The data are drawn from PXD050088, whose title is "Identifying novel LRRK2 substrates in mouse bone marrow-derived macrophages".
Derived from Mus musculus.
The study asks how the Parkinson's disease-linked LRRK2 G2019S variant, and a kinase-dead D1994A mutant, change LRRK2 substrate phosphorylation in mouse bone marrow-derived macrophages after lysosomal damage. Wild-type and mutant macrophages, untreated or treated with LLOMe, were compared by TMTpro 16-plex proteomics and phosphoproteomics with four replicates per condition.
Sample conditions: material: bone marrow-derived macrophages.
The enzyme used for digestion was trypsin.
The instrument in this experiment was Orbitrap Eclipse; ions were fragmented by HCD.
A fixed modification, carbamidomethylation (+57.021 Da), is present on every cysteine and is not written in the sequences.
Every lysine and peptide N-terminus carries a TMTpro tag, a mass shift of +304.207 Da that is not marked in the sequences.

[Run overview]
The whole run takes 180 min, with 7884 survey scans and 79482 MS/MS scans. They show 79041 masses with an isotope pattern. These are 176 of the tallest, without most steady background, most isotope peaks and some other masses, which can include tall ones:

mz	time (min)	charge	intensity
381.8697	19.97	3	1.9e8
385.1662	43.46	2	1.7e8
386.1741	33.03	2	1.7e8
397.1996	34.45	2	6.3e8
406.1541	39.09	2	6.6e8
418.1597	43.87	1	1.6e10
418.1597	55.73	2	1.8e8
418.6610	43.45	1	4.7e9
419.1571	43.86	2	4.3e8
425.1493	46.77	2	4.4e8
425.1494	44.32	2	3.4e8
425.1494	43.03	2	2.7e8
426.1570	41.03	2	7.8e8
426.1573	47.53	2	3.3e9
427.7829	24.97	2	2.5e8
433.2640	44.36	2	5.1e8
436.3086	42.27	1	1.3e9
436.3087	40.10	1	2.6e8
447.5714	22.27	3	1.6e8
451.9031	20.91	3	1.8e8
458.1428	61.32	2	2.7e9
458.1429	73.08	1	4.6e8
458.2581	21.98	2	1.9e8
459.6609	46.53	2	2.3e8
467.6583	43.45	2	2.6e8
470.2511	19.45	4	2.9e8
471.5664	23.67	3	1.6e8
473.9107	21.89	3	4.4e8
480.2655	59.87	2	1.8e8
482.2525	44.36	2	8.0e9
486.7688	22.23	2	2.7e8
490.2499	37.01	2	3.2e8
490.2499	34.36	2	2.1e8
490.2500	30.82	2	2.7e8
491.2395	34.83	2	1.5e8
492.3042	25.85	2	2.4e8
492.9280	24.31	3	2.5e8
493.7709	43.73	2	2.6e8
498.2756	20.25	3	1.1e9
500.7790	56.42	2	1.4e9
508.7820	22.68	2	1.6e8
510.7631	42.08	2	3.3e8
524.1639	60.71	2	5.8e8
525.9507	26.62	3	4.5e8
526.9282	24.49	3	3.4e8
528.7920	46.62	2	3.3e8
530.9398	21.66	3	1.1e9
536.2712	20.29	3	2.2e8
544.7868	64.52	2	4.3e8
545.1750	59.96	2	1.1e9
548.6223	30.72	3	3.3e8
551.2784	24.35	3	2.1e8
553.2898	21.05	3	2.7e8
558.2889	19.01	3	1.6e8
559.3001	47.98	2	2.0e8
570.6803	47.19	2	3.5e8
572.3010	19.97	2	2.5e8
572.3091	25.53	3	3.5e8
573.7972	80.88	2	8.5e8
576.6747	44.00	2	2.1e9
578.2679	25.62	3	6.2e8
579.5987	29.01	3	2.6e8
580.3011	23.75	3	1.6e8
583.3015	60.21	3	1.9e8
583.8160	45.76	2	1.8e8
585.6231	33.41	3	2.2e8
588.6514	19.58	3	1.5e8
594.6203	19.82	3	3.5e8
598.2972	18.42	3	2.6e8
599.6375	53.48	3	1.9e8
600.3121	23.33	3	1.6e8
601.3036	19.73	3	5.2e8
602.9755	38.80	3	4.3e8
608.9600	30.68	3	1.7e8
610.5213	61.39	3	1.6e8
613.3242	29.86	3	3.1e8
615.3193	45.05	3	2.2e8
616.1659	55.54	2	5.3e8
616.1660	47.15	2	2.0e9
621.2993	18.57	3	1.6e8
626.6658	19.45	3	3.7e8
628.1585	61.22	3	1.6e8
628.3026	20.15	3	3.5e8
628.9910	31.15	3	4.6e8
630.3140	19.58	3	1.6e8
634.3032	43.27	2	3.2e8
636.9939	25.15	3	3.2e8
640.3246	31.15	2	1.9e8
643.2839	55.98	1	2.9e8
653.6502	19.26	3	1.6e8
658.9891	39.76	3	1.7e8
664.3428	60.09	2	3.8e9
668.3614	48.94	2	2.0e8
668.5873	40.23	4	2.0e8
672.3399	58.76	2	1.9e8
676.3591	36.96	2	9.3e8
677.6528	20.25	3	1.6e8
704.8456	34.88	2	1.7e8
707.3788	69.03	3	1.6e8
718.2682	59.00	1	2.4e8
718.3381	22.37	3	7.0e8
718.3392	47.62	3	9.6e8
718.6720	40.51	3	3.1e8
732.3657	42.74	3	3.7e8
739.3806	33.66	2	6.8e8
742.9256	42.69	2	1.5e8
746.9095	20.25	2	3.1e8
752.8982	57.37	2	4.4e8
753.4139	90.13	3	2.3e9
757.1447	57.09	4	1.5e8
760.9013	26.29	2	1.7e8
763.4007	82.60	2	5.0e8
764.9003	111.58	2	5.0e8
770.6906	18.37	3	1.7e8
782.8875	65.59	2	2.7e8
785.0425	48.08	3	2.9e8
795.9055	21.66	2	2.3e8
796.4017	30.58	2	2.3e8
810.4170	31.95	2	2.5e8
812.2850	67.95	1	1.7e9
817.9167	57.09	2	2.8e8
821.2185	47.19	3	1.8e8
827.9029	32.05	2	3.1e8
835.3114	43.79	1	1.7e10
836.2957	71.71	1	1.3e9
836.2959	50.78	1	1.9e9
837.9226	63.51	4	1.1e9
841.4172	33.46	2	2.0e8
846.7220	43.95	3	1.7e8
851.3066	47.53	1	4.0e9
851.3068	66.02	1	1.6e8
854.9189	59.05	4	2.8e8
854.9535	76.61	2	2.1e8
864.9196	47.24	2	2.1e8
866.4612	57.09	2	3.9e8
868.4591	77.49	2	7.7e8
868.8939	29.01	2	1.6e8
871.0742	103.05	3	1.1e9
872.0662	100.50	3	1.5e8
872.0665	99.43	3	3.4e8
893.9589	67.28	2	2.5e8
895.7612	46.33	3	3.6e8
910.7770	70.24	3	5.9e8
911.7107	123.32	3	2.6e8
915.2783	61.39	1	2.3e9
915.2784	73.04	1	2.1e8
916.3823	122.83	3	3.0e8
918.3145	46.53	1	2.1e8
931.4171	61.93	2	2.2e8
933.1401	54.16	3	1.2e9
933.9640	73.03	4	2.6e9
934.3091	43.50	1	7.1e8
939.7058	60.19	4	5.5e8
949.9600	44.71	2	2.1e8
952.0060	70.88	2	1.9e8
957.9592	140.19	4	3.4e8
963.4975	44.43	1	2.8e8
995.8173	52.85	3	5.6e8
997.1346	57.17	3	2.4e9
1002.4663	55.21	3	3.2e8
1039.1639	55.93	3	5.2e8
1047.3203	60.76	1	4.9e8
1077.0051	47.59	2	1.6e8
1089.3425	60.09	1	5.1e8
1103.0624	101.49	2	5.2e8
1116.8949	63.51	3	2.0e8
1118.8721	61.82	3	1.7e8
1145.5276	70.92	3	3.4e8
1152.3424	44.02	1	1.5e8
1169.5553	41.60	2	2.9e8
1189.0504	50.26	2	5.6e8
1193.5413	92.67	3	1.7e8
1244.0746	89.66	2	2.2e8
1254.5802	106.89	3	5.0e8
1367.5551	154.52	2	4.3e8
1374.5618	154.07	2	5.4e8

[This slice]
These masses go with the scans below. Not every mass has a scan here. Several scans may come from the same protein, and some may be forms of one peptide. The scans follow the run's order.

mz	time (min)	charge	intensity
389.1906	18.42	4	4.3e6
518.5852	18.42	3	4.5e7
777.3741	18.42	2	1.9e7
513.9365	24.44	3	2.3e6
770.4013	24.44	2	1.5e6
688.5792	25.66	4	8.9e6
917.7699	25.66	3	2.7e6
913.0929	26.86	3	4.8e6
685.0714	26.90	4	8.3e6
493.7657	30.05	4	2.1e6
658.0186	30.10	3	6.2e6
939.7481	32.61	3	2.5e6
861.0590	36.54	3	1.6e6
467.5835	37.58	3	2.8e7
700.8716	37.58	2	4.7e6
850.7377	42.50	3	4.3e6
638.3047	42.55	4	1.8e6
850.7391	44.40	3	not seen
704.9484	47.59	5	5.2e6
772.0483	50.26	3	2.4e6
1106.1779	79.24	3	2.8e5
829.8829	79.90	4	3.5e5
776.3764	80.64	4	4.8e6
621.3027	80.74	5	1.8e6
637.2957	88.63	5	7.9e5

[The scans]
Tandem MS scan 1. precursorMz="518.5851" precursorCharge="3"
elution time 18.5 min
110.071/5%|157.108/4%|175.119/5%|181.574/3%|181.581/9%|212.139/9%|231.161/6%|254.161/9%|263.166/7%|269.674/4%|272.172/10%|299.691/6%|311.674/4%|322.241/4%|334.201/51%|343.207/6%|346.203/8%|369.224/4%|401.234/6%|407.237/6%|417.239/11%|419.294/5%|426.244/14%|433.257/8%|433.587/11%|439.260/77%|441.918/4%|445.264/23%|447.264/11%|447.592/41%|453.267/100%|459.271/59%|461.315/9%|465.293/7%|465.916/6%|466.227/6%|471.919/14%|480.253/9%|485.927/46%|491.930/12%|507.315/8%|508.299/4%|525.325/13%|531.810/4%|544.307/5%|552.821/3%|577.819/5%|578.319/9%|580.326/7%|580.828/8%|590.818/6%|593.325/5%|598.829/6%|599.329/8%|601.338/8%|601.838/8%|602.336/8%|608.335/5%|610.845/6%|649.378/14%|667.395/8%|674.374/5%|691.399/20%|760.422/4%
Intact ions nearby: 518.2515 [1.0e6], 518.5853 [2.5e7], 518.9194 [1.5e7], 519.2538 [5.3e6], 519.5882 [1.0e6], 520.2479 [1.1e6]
Ion assignments:
y1 +R 175.119
y2 +P 272.172
y4 +PR 525.325
y4²⁺ 263.166
b1 +R 461.315
b1²⁺ 231.161
b2²⁺ +H 299.691
y1-H2O 157.108
y2-H2O 254.161
y4-H2O 507.315
y4-NH3 508.299
y6-H3PO4 691.399
y6-H3PO4²⁺ 346.203
b3-H3PO4 667.395
b3-H3PO4²⁺ 334.201
b5-H3PO4²⁺ 466.227
precursor-H3PO4³⁺ 485.927
H immonium 110.071
Match: RHS(ph)PS(ph)PRPR
Estimated confidence: 0.99
Other candidates: none in contention

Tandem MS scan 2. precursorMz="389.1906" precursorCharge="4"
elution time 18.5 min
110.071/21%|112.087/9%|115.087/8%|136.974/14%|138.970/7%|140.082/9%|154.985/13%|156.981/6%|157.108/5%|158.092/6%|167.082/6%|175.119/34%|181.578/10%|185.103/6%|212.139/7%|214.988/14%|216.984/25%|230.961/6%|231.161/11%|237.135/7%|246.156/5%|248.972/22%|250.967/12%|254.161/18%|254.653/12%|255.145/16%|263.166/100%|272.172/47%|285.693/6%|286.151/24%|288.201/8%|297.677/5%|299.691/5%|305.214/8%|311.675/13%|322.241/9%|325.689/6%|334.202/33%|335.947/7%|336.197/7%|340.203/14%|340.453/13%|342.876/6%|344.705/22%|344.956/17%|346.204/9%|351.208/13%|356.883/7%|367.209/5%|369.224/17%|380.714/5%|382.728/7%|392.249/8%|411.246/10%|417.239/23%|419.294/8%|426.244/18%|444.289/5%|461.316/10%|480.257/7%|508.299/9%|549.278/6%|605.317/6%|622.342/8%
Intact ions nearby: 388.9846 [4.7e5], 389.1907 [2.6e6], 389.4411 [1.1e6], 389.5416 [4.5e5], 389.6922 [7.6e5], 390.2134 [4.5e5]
Same neutral mass as scan 1, at another charge and at about the same time. Recurring here: scan 1's b1, b1²⁺, b2²⁺, y1, y2 and y4²⁺.
Ion assignments:
y1 +R 175.119
y2 +P 272.172
y4²⁺ +PR 263.166
b1 +R 461.316
b1²⁺ 231.161
b2²⁺ +H 299.691
y1-H2O 157.108
y1-NH3 158.092
y2-H2O 254.161
y2-NH3 255.145
y3-NH3 411.246
y4-NH3 508.299
y4-NH3²⁺ 254.653
y5-H3PO4²⁺ 297.677
y6-H3PO4²⁺ 346.204
b3-H3PO4²⁺ 334.202
b4-H3PO4²⁺ 382.728
H immonium 110.071
R-NH3 immonium 112.087
tag ion 305.214
Match: RHS(ph)PS(ph)PRPR
Estimated confidence: 0.99
Other candidates: none in contention

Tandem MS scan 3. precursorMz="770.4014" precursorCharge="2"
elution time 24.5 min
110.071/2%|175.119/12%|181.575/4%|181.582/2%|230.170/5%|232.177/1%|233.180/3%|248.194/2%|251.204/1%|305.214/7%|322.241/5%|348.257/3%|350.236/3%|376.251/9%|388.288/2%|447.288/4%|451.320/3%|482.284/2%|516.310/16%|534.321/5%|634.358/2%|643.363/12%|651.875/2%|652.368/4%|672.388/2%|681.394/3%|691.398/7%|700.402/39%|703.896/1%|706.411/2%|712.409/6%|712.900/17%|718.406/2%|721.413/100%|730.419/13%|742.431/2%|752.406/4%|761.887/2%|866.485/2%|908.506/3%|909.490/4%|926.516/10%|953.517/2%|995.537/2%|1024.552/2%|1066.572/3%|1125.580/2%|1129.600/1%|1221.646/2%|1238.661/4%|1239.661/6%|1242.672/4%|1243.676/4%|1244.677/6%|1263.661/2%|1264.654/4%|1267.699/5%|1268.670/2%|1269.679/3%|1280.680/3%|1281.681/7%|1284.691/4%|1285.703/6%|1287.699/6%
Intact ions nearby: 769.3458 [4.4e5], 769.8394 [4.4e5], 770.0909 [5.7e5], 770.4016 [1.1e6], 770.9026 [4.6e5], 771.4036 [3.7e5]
Ion assignments:
y1 +R 175.119
y6 742.431
y8 +PS 926.516
b1 +A 376.251
b2 +A 447.288
y8-H2O 908.506
y8-NH3 909.490
y9-H3PO4 995.537
y10-H3PO4 1066.572
b3-H3PO4 516.310
b10-H3PO4 1267.699
b10-H3PO4²⁺ 634.358
a1 348.257
precursor-H3PO4²⁺ 721.413
precursor-NH3²⁺ 761.887
tag ion 305.214
Match: AAS(ph)PSPQSVRR
Estimated confidence: 0.70
Other candidates: AASPSPQS(ph)VRR (prob. 0.15); AASPS(ph)PQSVRR (prob. 0.10)
The doubt is over which residue is modified.

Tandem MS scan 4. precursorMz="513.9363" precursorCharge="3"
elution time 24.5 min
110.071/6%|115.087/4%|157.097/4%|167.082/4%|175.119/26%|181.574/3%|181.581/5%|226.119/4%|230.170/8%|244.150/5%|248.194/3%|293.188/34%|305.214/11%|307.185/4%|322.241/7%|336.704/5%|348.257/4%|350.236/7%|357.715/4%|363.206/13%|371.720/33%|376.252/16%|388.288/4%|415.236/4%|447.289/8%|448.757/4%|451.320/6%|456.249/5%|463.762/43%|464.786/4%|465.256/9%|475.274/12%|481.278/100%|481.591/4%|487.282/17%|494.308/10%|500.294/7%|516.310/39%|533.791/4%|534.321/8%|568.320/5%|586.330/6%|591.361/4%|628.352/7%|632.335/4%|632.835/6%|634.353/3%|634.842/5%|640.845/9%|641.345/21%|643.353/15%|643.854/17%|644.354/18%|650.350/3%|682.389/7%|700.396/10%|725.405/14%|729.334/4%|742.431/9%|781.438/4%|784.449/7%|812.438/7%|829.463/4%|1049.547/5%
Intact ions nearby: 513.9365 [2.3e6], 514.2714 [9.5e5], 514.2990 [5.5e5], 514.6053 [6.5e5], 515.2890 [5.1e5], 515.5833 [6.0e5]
Ion assignments:
y1 +R 175.119
y6 742.431
y6²⁺ 371.720
y7 +S 829.463
y7²⁺ 415.236
y8²⁺ +P 463.762
b1 +A 376.252
b2 +A 447.289
y4-NH3 500.294
y5-NH3 628.352
y6-NH3 725.405
y6-NH3²⁺ 363.206
y7-NH3 812.438
y10-H3PO4²⁺ 533.791
b3-H3PO4 516.310
b5-H3PO4 700.396
b10-H3PO4²⁺ 634.353
a1 348.257
precursor-H3PO4³⁺ 481.278
int(PQ) 226.119
int(PQSVR) 568.320
tag ion 305.214
Match: AAS(ph)PSPQSVRR
Estimated confidence: 0.99
Other candidates: none in contention

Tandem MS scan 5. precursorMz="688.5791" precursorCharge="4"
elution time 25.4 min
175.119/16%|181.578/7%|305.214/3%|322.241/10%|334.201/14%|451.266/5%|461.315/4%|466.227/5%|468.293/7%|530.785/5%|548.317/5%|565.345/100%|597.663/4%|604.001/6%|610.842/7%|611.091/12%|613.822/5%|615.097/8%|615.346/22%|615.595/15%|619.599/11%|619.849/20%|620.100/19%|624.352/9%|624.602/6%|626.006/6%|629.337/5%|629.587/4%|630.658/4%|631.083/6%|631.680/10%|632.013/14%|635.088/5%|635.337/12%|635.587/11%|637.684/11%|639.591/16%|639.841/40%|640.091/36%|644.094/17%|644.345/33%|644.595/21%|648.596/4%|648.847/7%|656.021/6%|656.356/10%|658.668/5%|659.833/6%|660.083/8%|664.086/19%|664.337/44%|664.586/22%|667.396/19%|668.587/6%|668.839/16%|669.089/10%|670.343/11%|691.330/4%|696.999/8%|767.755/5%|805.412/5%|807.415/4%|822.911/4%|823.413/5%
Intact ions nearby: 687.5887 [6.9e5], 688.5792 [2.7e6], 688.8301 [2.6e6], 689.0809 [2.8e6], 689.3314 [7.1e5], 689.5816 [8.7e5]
Ion assignments:
y1 +R 175.119
y4 +PPV 468.293
y5 +P 565.345
b1 +R 461.315
y4-NH3 451.266
y5-NH3 548.317
b3-H3PO4 667.396
b3-H3PO4²⁺ 334.201
b5-H3PO4²⁺ 466.227
precursor-H3PO4⁴⁺ 664.086
tag ion 305.214
precursor-H3PO4⁴⁺ iso1 664.337
precursor-H3PO4⁴⁺ iso2 664.586
Match: RHS(ph)PS(ph)PRPRAPQTSS(ph)PPPVR
Estimated confidence: 0.65
Other candidates: RHS(ph)PS(ph)PRPRAPQTS(ph)SPPPVR (prob. 0.10)
The doubt is over which residue is modified.

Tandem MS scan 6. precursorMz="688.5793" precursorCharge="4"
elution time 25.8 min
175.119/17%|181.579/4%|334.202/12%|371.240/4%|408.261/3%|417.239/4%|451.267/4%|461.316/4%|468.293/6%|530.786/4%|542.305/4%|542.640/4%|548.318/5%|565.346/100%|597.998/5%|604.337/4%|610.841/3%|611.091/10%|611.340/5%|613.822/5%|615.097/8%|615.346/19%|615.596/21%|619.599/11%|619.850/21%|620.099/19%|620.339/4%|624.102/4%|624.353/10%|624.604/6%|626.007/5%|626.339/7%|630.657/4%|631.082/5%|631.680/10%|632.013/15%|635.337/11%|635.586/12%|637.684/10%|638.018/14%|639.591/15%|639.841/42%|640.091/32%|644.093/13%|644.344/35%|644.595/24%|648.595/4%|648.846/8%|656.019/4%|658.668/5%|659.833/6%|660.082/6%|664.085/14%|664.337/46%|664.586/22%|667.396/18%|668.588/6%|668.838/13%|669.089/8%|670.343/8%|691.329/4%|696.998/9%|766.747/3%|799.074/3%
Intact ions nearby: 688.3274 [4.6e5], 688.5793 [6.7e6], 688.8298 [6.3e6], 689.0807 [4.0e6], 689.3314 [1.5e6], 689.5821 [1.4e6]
Ion assignments:
y1 +R 175.119
y3 +PV 371.240
y4 +P 468.293
y5 +P 565.346
b1 +R 461.316
y4-NH3 451.267
y5-NH3 548.318
b3-H3PO4 667.396
b3-H3PO4²⁺ 334.202
precursor-H3PO4⁴⁺ 664.085
Match: RHS(ph)PS(ph)PRPRAPQTSS(ph)PPPVR
Estimated confidence: 0.55
Other candidates: RHS(ph)PSPRPRAPQTS(ph)S(ph)PPPVR (prob. 0.10); RHS(ph)PSPRPRAPQT(ph)SS(ph)PPPVR (prob. 0.10); RHS(ph)PS(ph)PRPRAPQTS(ph)SPPPVR (prob. 0.05)
The doubt is over which residue is modified.

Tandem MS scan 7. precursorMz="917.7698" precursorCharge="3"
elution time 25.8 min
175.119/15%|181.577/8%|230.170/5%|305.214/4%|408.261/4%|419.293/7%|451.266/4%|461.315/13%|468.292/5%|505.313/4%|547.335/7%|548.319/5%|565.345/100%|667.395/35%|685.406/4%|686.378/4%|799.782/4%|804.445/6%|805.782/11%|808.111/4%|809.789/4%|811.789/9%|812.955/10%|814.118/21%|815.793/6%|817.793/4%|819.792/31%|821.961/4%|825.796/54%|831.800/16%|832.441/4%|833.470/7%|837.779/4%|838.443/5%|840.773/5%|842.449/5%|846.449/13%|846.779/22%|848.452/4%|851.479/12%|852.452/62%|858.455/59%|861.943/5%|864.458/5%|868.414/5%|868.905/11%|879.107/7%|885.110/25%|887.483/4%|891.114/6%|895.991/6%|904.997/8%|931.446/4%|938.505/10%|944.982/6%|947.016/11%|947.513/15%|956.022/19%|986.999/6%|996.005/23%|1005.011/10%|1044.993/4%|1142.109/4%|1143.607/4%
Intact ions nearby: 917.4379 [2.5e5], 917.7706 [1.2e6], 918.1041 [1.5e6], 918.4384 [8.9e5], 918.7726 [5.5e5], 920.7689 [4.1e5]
Against scan 1, this peptide measures about 1197.55 Da heavier. Recurring here: that scan's b1 and y1. Moved by the same mass, divided by the ion's charge: scan 1's y4²⁺ to 861.943 (y15²⁺ here).
Ion assignments:
y1 +R 175.119
y4 +PPV 468.292
y5 +P 565.345
y15²⁺ 861.943
b1 +R 461.315
y4-NH3 451.266
y5-NH3 548.319
y13-H3PO4²⁺ 686.378
y15-H3PO4²⁺ 812.955
y17-H3PO4²⁺ 944.982
b3-H3PO4 667.395
b5-H3PO4 931.446
b15-H3PO4²⁺ 1044.993
precursor-H3PO4³⁺ 885.110
tag ion 305.214
Match: RHS(ph)PS(ph)PRPRAPQTSS(ph)PPPVR
Estimated confidence: 0.75
Other candidates: none in contention

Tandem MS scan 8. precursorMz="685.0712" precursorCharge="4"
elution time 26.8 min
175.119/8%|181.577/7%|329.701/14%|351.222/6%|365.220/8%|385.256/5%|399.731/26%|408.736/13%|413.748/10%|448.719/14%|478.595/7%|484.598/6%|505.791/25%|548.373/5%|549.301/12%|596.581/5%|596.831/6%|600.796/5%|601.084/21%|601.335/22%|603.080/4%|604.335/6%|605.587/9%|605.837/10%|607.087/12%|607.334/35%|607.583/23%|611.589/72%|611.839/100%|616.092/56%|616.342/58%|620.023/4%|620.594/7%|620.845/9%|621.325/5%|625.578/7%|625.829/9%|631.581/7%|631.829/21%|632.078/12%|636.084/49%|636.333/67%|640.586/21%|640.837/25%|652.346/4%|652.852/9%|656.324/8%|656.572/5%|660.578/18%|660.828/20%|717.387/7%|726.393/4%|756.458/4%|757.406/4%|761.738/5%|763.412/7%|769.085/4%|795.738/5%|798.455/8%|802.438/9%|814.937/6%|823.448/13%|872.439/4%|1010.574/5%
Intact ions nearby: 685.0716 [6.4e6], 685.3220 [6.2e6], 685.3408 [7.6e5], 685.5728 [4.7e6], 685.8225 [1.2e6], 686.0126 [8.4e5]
Ion assignments:
y1 +R 175.119
y3 +PI 385.256
y6²⁺ +STR 365.220
y7²⁺ +P 413.748
y9 +PS 1010.574
y9²⁺ 505.791
y15²⁺ 872.439
y11-H3PO4²⁺ 604.335
y15-H3PO4²⁺ 823.448
b4-H3PO4²⁺ 329.701
b6-H3PO4²⁺ 448.719
precursor-H3PO4⁴⁺ 660.578
precursor-H3PO4⁴⁺ iso1 660.828
Match: RGAS(ph)AS(ph)PQGRQS(ph)PSPSTRPIR
Estimated confidence: 0.85
Other candidates: none in contention

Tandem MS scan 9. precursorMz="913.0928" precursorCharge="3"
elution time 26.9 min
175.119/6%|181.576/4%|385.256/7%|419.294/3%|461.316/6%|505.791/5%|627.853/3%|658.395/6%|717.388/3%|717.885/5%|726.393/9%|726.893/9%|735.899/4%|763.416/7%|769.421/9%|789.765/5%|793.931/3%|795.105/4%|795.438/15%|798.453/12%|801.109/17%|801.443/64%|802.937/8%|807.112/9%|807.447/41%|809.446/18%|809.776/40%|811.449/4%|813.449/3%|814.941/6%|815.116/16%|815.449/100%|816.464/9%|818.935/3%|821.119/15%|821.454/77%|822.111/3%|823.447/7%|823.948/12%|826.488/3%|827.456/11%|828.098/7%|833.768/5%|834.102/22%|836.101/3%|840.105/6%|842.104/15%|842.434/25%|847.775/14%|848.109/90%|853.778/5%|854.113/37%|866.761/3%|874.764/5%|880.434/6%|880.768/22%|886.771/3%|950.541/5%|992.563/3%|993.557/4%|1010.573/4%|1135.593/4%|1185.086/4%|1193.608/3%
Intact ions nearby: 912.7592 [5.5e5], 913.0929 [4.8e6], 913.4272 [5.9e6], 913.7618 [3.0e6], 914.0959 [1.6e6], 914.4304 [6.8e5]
Same neutral mass as scan 8, at another charge and at about the same time. Shared peaks include scan 8's y1, y3, y9 and y9²⁺.
Ion assignments:
y1 +R 175.119
y3 +PI 385.256
y7 826.488
y9 +PS 1010.573
y9²⁺ 505.791
b1 +R 461.316
y9-H2O 992.563
y15-H3PO4²⁺ 823.447
b4-H3PO4 658.395
precursor-H3PO4³⁺ 880.434
y15-H3PO4²⁺ iso1 823.948
Match: RGAS(ph)AS(ph)PQGRQS(ph)PSPSTRPIR
Estimated confidence: 0.65
Other candidates: RGASAS(ph)PQGRQS(ph)PS(ph)PSTRPIR (prob. 0.05)
The doubt is over which residue is modified.

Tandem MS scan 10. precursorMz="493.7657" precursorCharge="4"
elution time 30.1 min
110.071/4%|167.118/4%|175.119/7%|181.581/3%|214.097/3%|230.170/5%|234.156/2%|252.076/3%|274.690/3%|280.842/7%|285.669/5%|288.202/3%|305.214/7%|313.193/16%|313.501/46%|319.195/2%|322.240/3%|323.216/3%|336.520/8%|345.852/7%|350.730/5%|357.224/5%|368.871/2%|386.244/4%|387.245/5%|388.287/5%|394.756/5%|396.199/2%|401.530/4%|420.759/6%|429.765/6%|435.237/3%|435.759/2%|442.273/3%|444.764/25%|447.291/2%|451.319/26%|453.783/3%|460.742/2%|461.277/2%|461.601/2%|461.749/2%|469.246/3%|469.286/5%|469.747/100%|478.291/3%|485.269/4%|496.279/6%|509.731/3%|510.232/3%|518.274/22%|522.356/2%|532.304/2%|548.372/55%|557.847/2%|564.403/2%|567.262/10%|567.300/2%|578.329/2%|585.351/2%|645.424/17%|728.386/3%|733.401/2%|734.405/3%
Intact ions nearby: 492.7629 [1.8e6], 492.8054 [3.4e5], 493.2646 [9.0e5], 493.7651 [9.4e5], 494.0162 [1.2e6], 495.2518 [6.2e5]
Ion assignments:
y1 +K 451.319
y2 +P 548.372
y2²⁺ 274.690
y3 +P 645.424
y3²⁺ 323.216
b4²⁺ 435.237
b6²⁺ +S(ph)P 567.262
b3-H3PO4²⁺ 350.730
b5-H3PO4²⁺ 469.747
b5-H2O²⁺ 509.731
b6-H3PO4²⁺ 518.274
tag ion 305.214
b5-H2O²⁺ iso1 510.232
Match: RRT(ph)AS(ph)PPPPPK
Estimated confidence: 0.99
Other candidates: none in contention

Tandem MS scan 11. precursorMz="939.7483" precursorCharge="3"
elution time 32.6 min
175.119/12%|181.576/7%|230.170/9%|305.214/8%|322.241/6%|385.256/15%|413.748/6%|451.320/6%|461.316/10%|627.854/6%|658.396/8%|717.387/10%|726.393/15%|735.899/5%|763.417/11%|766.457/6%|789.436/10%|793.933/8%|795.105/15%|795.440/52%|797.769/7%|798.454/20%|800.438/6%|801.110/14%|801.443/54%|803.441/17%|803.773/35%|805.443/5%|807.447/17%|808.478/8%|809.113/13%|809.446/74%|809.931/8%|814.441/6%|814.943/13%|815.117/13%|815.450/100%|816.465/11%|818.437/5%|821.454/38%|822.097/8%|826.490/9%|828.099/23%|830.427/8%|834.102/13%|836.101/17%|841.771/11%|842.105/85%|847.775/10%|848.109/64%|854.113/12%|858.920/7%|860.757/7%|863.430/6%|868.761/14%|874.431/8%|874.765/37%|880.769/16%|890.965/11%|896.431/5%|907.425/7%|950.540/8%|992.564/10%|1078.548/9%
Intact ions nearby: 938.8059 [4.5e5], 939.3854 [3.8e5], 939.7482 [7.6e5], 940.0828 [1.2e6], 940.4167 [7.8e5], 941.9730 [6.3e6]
Compared with scan 8, this peptide measures about 79.97 Da heavier. Recurring here: scan 8's y1, y3 and y7²⁺.
Ion assignments:
y1 +R 175.119
y3 +PI 385.256
y7 826.490
y7²⁺ 413.748
b1 +R 461.316
y7-H2O 808.478
y9-H3PO4 992.564
y15-H3PO4²⁺ 863.430
b4-H3PO4 658.396
b6-H3PO4 896.431
tag ion 305.214
Match: RGAS(ph)AS(ph)PQGRQS(ph)PS(ph)PSTRPIR
Estimated confidence: 0.75
Other candidates: none in contention

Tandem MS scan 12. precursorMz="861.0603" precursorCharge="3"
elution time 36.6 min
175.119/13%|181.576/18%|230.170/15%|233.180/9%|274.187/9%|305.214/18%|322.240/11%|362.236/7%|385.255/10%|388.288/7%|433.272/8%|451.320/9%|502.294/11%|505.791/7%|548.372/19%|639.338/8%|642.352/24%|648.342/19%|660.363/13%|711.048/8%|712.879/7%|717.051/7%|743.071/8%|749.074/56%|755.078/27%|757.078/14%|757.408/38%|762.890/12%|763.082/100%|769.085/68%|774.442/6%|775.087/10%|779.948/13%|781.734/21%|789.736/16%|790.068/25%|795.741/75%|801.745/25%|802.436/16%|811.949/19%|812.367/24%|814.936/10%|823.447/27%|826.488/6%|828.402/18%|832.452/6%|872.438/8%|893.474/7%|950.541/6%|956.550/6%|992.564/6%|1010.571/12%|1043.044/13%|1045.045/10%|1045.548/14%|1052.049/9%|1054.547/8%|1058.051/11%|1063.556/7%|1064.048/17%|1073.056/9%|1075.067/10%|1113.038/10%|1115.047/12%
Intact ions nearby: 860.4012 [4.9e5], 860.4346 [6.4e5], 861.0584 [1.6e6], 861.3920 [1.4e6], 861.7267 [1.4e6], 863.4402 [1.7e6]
Against scan 8, the neutral mass is about 156.10 Da lighter. Recurring here: scan 8's y1, y3, y9, y9²⁺ and y15²⁺.
Ion assignments:
y1 +R 175.119
y3 +PI 385.255
y7 826.488
y9 +PS 1010.571
y9²⁺ 505.791
y15²⁺ 872.438
b1 +G 362.236
b2 +A 433.272
y9-H2O 992.564
y15-H3PO4²⁺ 823.447
b3-H3PO4 502.294
precursor-H3PO4³⁺ 828.402
tag ion 305.214
Match: GAS(ph)AS(ph)PQGRQS(ph)PSPSTRPIR
Estimated confidence: 0.65
Other candidates: none in contention

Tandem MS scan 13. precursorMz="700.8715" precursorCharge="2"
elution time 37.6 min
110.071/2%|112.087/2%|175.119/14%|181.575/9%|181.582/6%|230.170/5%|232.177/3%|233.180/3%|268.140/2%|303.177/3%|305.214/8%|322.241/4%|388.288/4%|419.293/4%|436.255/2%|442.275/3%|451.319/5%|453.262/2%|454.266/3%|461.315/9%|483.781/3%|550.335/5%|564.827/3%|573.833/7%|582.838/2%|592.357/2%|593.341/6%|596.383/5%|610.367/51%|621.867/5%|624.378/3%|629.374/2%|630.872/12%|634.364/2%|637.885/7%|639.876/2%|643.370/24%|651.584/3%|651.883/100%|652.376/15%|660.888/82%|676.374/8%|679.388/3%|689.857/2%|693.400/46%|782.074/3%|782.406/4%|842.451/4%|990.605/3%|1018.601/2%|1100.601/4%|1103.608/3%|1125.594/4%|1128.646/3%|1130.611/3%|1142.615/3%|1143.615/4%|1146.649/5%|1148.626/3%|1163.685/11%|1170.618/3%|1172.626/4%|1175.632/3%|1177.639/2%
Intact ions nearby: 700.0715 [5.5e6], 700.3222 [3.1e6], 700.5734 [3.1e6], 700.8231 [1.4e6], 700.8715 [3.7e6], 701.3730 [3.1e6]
Ion assignments:
y1 +R 175.119
y2 +Q 303.177
y5 +PPI 610.367
b1 +R 461.315
b2 +Y 624.378
y5-NH3 593.341
y6-H3PO4 679.388
y7-H3PO4 842.451
b3-H3PO4 693.400
b7-H3PO4 1128.646
b7-H3PO4²⁺ 564.827
a2 596.383
precursor-H3PO4²⁺ 651.883
int(PPIQ) 436.255
R-NH3 immonium 112.087
tag ion 305.214
Match: RYS(ph)PPIQR
Estimated confidence: 0.99
Other candidates: none in contention

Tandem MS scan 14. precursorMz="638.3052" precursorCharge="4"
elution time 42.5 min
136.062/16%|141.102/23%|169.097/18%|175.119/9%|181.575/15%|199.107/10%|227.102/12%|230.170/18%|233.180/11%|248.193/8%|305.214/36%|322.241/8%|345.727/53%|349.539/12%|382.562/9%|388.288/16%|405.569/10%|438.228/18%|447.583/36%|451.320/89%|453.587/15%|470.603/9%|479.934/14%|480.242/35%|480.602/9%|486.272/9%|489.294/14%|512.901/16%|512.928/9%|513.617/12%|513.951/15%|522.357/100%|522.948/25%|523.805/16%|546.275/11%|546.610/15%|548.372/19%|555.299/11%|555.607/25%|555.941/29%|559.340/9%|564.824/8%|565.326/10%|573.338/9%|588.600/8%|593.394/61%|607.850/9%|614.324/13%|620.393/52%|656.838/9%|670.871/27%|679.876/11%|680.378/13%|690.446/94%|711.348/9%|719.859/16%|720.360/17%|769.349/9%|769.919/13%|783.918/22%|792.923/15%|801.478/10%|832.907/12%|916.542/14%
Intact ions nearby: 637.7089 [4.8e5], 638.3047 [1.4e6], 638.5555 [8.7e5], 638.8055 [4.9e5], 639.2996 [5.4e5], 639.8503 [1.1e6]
Ion assignments:
y1 +K 451.320
y2 +A 522.357
y3 +A 593.394
y4 +P 690.446
y4²⁺ 345.727
y6 +PE 916.542
b6²⁺ 489.294
y5-H2O 801.478
b7-H3PO4²⁺ 523.805
b8-H3PO4²⁺ 573.338
b9-H3PO4²⁺ 656.838
tag ion 305.214
Match: RVSSSRS(ph)VS(ph)GS(ph)PEPAAK
Estimated confidence: 0.85
Other candidates: RVSSS(ph)RSVS(ph)GS(ph)PEPAAK (prob. 0.05)
The doubt is over which residue is modified.

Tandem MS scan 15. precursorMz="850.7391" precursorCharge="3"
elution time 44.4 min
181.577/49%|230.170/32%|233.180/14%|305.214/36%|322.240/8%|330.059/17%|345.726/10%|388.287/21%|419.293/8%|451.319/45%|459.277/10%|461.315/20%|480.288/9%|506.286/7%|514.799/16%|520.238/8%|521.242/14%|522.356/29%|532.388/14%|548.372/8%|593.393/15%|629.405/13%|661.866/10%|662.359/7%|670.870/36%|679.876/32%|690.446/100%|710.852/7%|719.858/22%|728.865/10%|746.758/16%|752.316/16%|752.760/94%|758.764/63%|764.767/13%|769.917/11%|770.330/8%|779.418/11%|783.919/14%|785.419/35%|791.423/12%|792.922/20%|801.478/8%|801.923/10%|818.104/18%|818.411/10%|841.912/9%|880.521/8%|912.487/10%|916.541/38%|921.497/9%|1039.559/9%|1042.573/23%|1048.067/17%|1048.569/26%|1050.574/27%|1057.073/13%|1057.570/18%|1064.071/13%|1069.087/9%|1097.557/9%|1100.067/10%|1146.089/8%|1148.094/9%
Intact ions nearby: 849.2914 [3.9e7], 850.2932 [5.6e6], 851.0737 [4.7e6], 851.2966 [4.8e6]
Ion assignments:
y1 +K 451.319
y2 +A 522.356
y3 +A 593.393
y4 +P 690.446
y4²⁺ 345.726
y6 +PE 916.541
b1 +R 461.315
y5-H2O 801.478
b3-H3PO4 629.405
b6-H3PO4²⁺ 480.288
a2 532.388
tag ion 305.214
Match: RVS(ph)SSRSVS(ph)GS(ph)PEPAAK
Estimated confidence: 0.25
Other candidates: RVS(ph)SSRS(ph)VSGS(ph)PEPAAK (prob. 0.15); RVSSS(ph)RSVS(ph)GS(ph)PEPAAK (prob. 0.15); RVSS(ph)SRSVS(ph)GS(ph)PEPAAK (prob. 0.10)
The doubt is over which residue is modified.

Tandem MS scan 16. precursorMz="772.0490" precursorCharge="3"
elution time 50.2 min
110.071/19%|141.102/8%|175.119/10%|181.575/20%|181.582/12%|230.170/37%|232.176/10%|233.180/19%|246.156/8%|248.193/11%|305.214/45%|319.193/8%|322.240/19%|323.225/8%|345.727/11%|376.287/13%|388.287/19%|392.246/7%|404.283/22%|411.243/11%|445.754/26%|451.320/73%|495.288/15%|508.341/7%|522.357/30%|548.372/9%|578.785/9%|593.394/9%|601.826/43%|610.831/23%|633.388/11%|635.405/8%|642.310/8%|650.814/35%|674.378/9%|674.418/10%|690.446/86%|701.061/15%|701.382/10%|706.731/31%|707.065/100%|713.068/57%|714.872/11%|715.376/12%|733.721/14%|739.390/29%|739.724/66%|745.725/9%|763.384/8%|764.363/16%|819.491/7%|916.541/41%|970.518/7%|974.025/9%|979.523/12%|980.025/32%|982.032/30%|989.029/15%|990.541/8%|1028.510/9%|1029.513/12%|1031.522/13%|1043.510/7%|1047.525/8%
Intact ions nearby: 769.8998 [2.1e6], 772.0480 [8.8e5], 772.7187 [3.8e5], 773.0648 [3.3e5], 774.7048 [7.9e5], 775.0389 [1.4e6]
Ion assignments:
y1 +K 451.320
y2 +A 522.357
y3 +A 593.394
y4 +P 690.446
y4²⁺ 345.727
y5 +E 819.491
y6 +P 916.541
b1 +V 404.283
b5²⁺ 411.243
b6-H3PO4²⁺ 445.754
b7-H3PO4²⁺ 495.288
b8-H2O²⁺ 578.785
b10-H3PO4²⁺ 650.814
a1 376.287
precursor-H3PO4³⁺ 739.390
tag ion 305.214
precursor-H3PO4³⁺ iso1 739.724
Match: VSSSRS(ph)VSGS(ph)PEPAAK
Estimated confidence: 0.50
Other candidates: VSSSRS(ph)VS(ph)GSPEPAAK (prob. 0.35)
The doubt is over which residue is modified.

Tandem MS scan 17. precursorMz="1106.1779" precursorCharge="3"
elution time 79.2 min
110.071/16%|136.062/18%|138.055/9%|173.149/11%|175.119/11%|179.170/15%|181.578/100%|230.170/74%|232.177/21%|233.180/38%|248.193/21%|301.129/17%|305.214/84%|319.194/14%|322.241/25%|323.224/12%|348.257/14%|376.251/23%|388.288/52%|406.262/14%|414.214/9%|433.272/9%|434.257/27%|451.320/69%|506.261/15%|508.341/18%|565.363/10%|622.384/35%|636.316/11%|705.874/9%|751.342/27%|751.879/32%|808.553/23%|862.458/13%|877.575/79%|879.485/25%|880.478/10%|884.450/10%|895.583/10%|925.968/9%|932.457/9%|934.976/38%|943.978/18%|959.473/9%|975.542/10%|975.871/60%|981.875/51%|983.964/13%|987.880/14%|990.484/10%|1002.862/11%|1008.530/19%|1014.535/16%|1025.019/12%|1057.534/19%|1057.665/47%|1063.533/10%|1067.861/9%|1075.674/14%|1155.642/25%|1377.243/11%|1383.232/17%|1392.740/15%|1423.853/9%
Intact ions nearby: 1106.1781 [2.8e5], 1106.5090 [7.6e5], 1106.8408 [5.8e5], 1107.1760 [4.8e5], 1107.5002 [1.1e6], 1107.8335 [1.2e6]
Ion assignments:
y1 +K 451.320
y2 +G 508.341
y3 +G 565.363
y4 +G 622.384
y6 +QE 879.485
b1 +A 376.251
b2 +K 808.553
y6-NH3 862.458
y8-H3PO4 1063.533
b3-H3PO4 877.575
b5-H3PO4 1075.674
b5-H2O 1155.642
a1 348.257
tag ion 305.214
Match: AKS(ph)PTPS(ph)LS(ph)PARNS(ph)DQEGGGK
Estimated confidence: 0.35
Other candidates: AKS(ph)PT(ph)PSLS(ph)PARNS(ph)DQEGGGK (prob. 0.15); AKSPT(ph)PS(ph)LS(ph)PARNS(ph)DQEGGGK (prob. 0.15); AKS(ph)PT(ph)PS(ph)LSPARNS(ph)DQEGGGK (prob. 0.10)
The doubt is over which residue is modified.

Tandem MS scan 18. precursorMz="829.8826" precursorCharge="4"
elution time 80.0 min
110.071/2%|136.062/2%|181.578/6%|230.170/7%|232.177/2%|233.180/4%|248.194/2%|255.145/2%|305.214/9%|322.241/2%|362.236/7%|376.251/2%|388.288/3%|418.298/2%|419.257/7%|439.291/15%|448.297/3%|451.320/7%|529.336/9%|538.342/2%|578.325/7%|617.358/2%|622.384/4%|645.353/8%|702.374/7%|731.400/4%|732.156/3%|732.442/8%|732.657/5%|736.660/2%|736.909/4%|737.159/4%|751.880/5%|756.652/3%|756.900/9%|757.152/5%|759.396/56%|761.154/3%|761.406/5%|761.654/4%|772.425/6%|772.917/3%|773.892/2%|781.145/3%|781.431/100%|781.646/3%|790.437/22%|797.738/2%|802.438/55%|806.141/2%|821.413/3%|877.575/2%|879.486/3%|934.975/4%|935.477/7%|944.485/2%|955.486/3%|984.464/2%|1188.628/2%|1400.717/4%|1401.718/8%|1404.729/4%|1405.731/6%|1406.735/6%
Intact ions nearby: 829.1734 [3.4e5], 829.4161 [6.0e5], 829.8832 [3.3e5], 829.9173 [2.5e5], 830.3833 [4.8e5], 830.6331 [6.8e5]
Ion assignments:
y1 +K 451.320
y4 +GGG 622.384
y6 +QE 879.486
b1 +A 376.251
y11-H3PO4 1404.729
b3-H3PO4 877.575
b3-H3PO4²⁺ 439.291
b5-H3PO4²⁺ 578.325
tag ion 305.214
y11-H3PO4 iso1 1405.731
y11-H3PO4 iso2 1406.735
Match: AKS(ph)PT(ph)PSLS(ph)PARNS(ph)DQEGGGK
Estimated confidence: 0.40
Other candidates: AKS(ph)PT(ph)PS(ph)LS(ph)PARNSDQEGGGK (prob. 0.25); AKS(ph)PTPS(ph)LS(ph)PARNS(ph)DQEGGGK (prob. 0.10); AKS(ph)PT(ph)PS(ph)LSPARNS(ph)DQEGGGK (prob. 0.10)
The doubt is over which residue is modified.

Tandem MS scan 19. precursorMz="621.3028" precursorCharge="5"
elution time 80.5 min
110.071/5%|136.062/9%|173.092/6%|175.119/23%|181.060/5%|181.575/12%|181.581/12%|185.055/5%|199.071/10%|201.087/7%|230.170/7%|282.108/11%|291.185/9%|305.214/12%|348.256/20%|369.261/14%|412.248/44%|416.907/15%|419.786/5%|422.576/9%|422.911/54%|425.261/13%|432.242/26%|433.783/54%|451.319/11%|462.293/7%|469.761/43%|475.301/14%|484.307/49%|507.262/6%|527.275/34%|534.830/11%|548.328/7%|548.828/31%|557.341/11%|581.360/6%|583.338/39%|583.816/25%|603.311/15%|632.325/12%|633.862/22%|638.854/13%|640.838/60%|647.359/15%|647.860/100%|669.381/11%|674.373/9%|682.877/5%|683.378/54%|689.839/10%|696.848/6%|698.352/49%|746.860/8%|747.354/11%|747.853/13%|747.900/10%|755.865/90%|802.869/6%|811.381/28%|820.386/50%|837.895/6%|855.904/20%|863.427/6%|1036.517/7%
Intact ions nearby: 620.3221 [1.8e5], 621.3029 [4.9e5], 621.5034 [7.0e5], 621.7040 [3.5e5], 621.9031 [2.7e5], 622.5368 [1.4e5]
Ion assignments:
y1 +R 175.119
y3 +HL 425.261
y4 +R 581.360
y4²⁺ 291.185
y6²⁺ +LE 412.248
y7²⁺ +D 469.761
y8²⁺ +D 527.275
y9²⁺ +L 583.816
y10²⁺ +N 640.838
y11²⁺ +D 698.352
y12²⁺ +D 755.865
y13²⁺ +E 820.386
y14²⁺ +A 855.904
b1²⁺ +K 369.261
b2²⁺ +E 433.783
b3²⁺ +T 484.307
b4²⁺ +E 548.828
b5²⁺ +S(ph) 632.325
b6²⁺ +E 696.848
y8-NH3 1036.517
y11-NH3²⁺ 689.839
y12-H2O²⁺ 746.860
y12-NH3²⁺ 747.354
y13-H2O²⁺ 811.381
b3-H2O²⁺ 475.301
b5-H3PO4²⁺ 583.338
b6-H3PO4²⁺ 647.860
b7-H3PO4²⁺ 683.378
b8-H3PO4²⁺ 747.900
int(EA-CO) 173.092
int(EA) 201.087
H immonium 110.071
tag ion 305.214
y12-NH3²⁺ iso1 747.853
Match: KETES(ph)EAEDDNLDDLERHLR
Estimated confidence: 0.90
Other candidates: KET(ph)ESEAEDDNLDDLERHLR (prob. 0.10)
The doubt is over which residue is modified.

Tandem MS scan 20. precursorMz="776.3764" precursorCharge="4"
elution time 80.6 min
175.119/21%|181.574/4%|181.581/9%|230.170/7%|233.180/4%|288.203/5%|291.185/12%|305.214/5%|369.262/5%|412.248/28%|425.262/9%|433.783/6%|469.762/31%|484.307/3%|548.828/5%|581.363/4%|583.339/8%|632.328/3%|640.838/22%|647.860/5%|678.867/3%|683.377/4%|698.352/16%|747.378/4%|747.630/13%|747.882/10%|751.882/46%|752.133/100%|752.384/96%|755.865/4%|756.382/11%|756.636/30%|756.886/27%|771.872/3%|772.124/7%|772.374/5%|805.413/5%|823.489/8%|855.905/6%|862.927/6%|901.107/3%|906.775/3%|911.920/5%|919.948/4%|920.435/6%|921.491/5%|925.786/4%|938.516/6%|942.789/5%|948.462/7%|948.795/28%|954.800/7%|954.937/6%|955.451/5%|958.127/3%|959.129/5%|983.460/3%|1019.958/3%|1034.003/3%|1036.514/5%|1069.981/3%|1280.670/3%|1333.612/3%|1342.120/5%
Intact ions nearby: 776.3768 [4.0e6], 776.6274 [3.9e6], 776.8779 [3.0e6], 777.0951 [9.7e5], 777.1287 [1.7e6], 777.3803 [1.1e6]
Same neutral mass as scan 19, in a different charge state and at about the same time. Shared peaks include scan 19's y4, y4²⁺, y6²⁺, y7²⁺, y10²⁺, y11²⁺, y12²⁺ and y14²⁺.
Ion assignments:
y1 +R 175.119
y2 +L 288.203
y3 +H 425.262
y4 +R 581.363
y4²⁺ 291.185
y6 +LE 823.489
y6²⁺ 412.248
y7 +D 938.516
y7²⁺ 469.762
y10 +NLD 1280.670
y10²⁺ 640.838
y11²⁺ +D 698.352
y12²⁺ +D 755.865
y14²⁺ +AE 855.905
y15²⁺ +E 920.435
b1²⁺ +K 369.262
b2²⁺ +E 433.783
b3²⁺ +T 484.307
b4²⁺ +E 548.828
b5²⁺ +S(ph) 632.328
b10²⁺ 911.920
y7-NH3 921.491
y8-NH3 1036.514
y16-H3PO4²⁺ 954.937
y18-H3PO4²⁺ 1069.981
b5-H3PO4²⁺ 583.339
b6-H3PO4²⁺ 647.860
b7-H3PO4²⁺ 683.377
b9-H3PO4²⁺ 805.413
b10-H3PO4²⁺ 862.927
b11-H3PO4²⁺ 919.948
b13-H3PO4²⁺ 1034.003
precursor-H3PO4⁴⁺ 751.882
precursor-H2O⁴⁺ 771.872
precursor-NH3⁴⁺ 772.124
tag ion 305.214
precursor-H3PO4⁴⁺ iso1 752.133
precursor-H3PO4⁴⁺ iso2 752.384
precursor-NH3⁴⁺ iso1 772.374
Match: KETES(ph)EAEDDNLDDLERHLR
Estimated confidence: 0.98
Other candidates: none in contention

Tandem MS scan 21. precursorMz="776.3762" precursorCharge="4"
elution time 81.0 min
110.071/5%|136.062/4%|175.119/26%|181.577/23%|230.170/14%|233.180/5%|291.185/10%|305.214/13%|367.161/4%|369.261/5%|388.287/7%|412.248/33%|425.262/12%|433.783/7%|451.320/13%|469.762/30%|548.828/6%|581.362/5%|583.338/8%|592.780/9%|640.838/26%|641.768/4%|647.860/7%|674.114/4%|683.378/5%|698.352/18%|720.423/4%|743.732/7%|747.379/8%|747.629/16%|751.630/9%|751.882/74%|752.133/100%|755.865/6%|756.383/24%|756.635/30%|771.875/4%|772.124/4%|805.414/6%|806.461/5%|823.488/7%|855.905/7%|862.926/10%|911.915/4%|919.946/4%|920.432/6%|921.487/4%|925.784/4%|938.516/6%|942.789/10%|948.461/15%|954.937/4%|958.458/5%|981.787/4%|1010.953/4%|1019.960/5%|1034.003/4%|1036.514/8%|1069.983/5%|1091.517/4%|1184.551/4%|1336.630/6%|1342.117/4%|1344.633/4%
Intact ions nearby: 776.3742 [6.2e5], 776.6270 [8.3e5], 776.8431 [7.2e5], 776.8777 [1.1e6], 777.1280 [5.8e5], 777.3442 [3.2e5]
The same precursor as scan 20 and at about the same time. The peaks in common include scan 20's y6²⁺, y7, y7²⁺, y10²⁺, y11²⁺, y12²⁺, y14²⁺ and y15²⁺.
Ion assignments:
y1 +R 175.119
y3 +HL 425.262
y4 +R 581.362
y4²⁺ 291.185
y6 +LE 823.488
y6²⁺ 412.248
y7 +D 938.516
y7²⁺ 469.762
y10²⁺ +NLD 640.838
y11²⁺ +D 698.352
y12²⁺ +D 755.865
y14²⁺ +AE 855.905
y15²⁺ +E 920.432
b1²⁺ +K 369.261
b2²⁺ +E 433.783
b4²⁺ +TE 548.828
b10²⁺ 911.915
y6-NH3 806.461
y7-NH3 921.487
y8-NH3 1036.514
y16-H3PO4²⁺ 954.937
y18-H3PO4²⁺ 1069.983
b5-H3PO4²⁺ 583.338
b6-H3PO4²⁺ 647.860
b7-H3PO4²⁺ 683.378
b9-H3PO4²⁺ 805.414
b10-H3PO4²⁺ 862.926
b11-H3PO4²⁺ 919.946
b13-H3PO4²⁺ 1034.003
b14-H3PO4²⁺ 1091.517
precursor-H3PO4⁴⁺ 751.882
precursor-H2O⁴⁺ 771.875
precursor-NH3⁴⁺ 772.124
H immonium 110.071
tag ion 305.214
precursor-H3PO4⁴⁺ iso1 752.133
Match: KETES(ph)EAEDDNLDDLERHLR
Estimated confidence: 0.98
Other candidates: none in contention

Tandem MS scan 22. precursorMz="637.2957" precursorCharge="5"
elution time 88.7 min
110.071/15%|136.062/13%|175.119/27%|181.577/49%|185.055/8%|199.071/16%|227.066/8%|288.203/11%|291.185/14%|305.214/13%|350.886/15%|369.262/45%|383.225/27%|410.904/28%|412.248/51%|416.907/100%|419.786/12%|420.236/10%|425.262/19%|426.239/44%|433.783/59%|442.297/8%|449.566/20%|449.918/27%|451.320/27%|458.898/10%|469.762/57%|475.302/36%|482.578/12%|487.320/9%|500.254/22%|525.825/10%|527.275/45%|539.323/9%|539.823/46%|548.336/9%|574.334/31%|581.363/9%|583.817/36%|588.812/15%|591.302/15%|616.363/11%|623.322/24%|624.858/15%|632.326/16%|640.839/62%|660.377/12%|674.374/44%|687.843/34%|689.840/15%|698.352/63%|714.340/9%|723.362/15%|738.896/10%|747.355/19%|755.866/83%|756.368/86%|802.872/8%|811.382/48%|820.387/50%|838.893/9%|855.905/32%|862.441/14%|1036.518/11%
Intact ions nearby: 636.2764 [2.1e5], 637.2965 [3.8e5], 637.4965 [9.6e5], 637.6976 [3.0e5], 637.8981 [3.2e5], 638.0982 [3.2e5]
Relative to scan 19, the neutral mass is about 79.96 Da heavier. Shared peaks include that scan's y7²⁺, y8²⁺, y9²⁺, y10²⁺, y11²⁺, y12²⁺, y13²⁺ and y14²⁺. Moved by the same mass, divided by the ion's charge: scan 19's b4²⁺ to 588.812.
Ion assignments:
y1 +R 175.119
y2 +L 288.203
y3 +H 425.262
y4 +R 581.363
y4²⁺ 291.185
y6²⁺ +LE 412.248
y7²⁺ +D 469.762
y8²⁺ +D 527.275
y9²⁺ +L 583.817
y10²⁺ +N 640.839
y11²⁺ +D 698.352
y12²⁺ +D 755.866
y13²⁺ +E 820.387
y14²⁺ +A 855.905
b1²⁺ +K 369.262
b2²⁺ +E 433.783
b4²⁺ +T(ph)E 588.812
y8-NH3 1036.518
y10-NH3²⁺ 632.326
y11-NH3²⁺ 689.840
y12-NH3²⁺ 747.355
y13-H2O²⁺ 811.382
b3-H3PO4²⁺ 475.302
b4-H3PO4²⁺ 539.823
b5-H3PO4²⁺ 623.322
b6-H3PO4²⁺ 687.843
b7-H3PO4²⁺ 723.362
H immonium 110.071
tag ion 305.214
y12²⁺ iso1 756.368
Match: KET(ph)ES(ph)EAEDDNLDDLERHLR
Estimated confidence: 0.99
Other candidates: none in contention

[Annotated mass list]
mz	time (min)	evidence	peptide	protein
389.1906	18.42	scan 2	RHS(ph)PS(ph)PRPR	Srrm1
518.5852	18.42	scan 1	RHS(ph)PS(ph)PRPR	Srrm1
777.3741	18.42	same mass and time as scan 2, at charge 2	RHS(ph)PS(ph)PRPR	Srrm1
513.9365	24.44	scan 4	AAS(ph)PSPQSVRR	Srrm1
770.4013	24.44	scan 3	AAS(ph)PSPQSVRR (site uncertain)	Srrm1
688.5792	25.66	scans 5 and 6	RHS(ph)PS(ph)PRPRAPQTSS(ph)PPPVR (uncertain)	Srrm1, if the peptide is right
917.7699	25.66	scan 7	RHS(ph)PS(ph)PRPRAPQTSS(ph)PPPVR (uncertain)	Srrm1, if the peptide is right
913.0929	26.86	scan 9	RGAS(ph)AS(ph)PQGRQS(ph)PSPSTRPIR (uncertain)	Srrm1, if the peptide is right
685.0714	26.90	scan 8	RGAS(ph)AS(ph)PQGRQS(ph)PSPSTRPIR	Srrm1
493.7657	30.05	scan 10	RRT(ph)AS(ph)PPPPPK	Srrm1
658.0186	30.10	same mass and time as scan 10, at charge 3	RRT(ph)AS(ph)PPPPPK	Srrm1
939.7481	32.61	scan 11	RGAS(ph)AS(ph)PQGRQS(ph)PS(ph)PSTRPIR (uncertain)	Srrm1, if the peptide is right
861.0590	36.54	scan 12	GAS(ph)AS(ph)PQGRQS(ph)PSPSTRPIR (uncertain)	Srrm1, if the peptide is right
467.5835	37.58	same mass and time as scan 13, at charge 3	RYS(ph)PPIQR	Srrm1
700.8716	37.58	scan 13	RYS(ph)PPIQR	Srrm1
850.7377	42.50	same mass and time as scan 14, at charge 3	RVSSSRS(ph)VS(ph)GS(ph)PEPAAK (site uncertain)	Srrm1
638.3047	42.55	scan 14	RVSSSRS(ph)VS(ph)GS(ph)PEPAAK (site uncertain)	Srrm1
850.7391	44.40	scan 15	RVS(ph)SSRSVS(ph)GS(ph)PEPAAK (only a guess)	Srrm1, if the peptide is right
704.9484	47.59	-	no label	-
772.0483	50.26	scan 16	VSSSRS(ph)VSGS(ph)PEPAAK (site uncertain)	Srrm1
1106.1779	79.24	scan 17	AKS(ph)PTPS(ph)LS(ph)PARNS(ph)DQEGGGK (only a guess)	Srrm1, if the peptide is right
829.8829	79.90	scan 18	AKS(ph)PT(ph)PSLS(ph)PARNS(ph)DQEGGGK (only a guess)	Srrm1, if the peptide is right
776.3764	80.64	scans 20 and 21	KETES(ph)EAEDDNLDDLERHLR	Srrm1
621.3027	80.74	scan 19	KETES(ph)EAEDDNLDDLERHLR (site uncertain)	Srrm1
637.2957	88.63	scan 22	KET(ph)ES(ph)EAEDDNLDDLERHLR	Srrm1

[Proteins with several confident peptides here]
- Scans 1, 2, 3, 4, 8, 10, 13, 14, 16, 19, 20, 21 and 22: 8 peptides of Serine/arginine repetitive matrix protein 1 (Srrm1, Q52KI8). These scans cover residues 614-621, 631-641, 700-708, 720-740, 777-803 and 911-930 of its 946 residues. Scans 5, 6, 7, 9, 11, 12, 15, 17 and 18 may belong here too.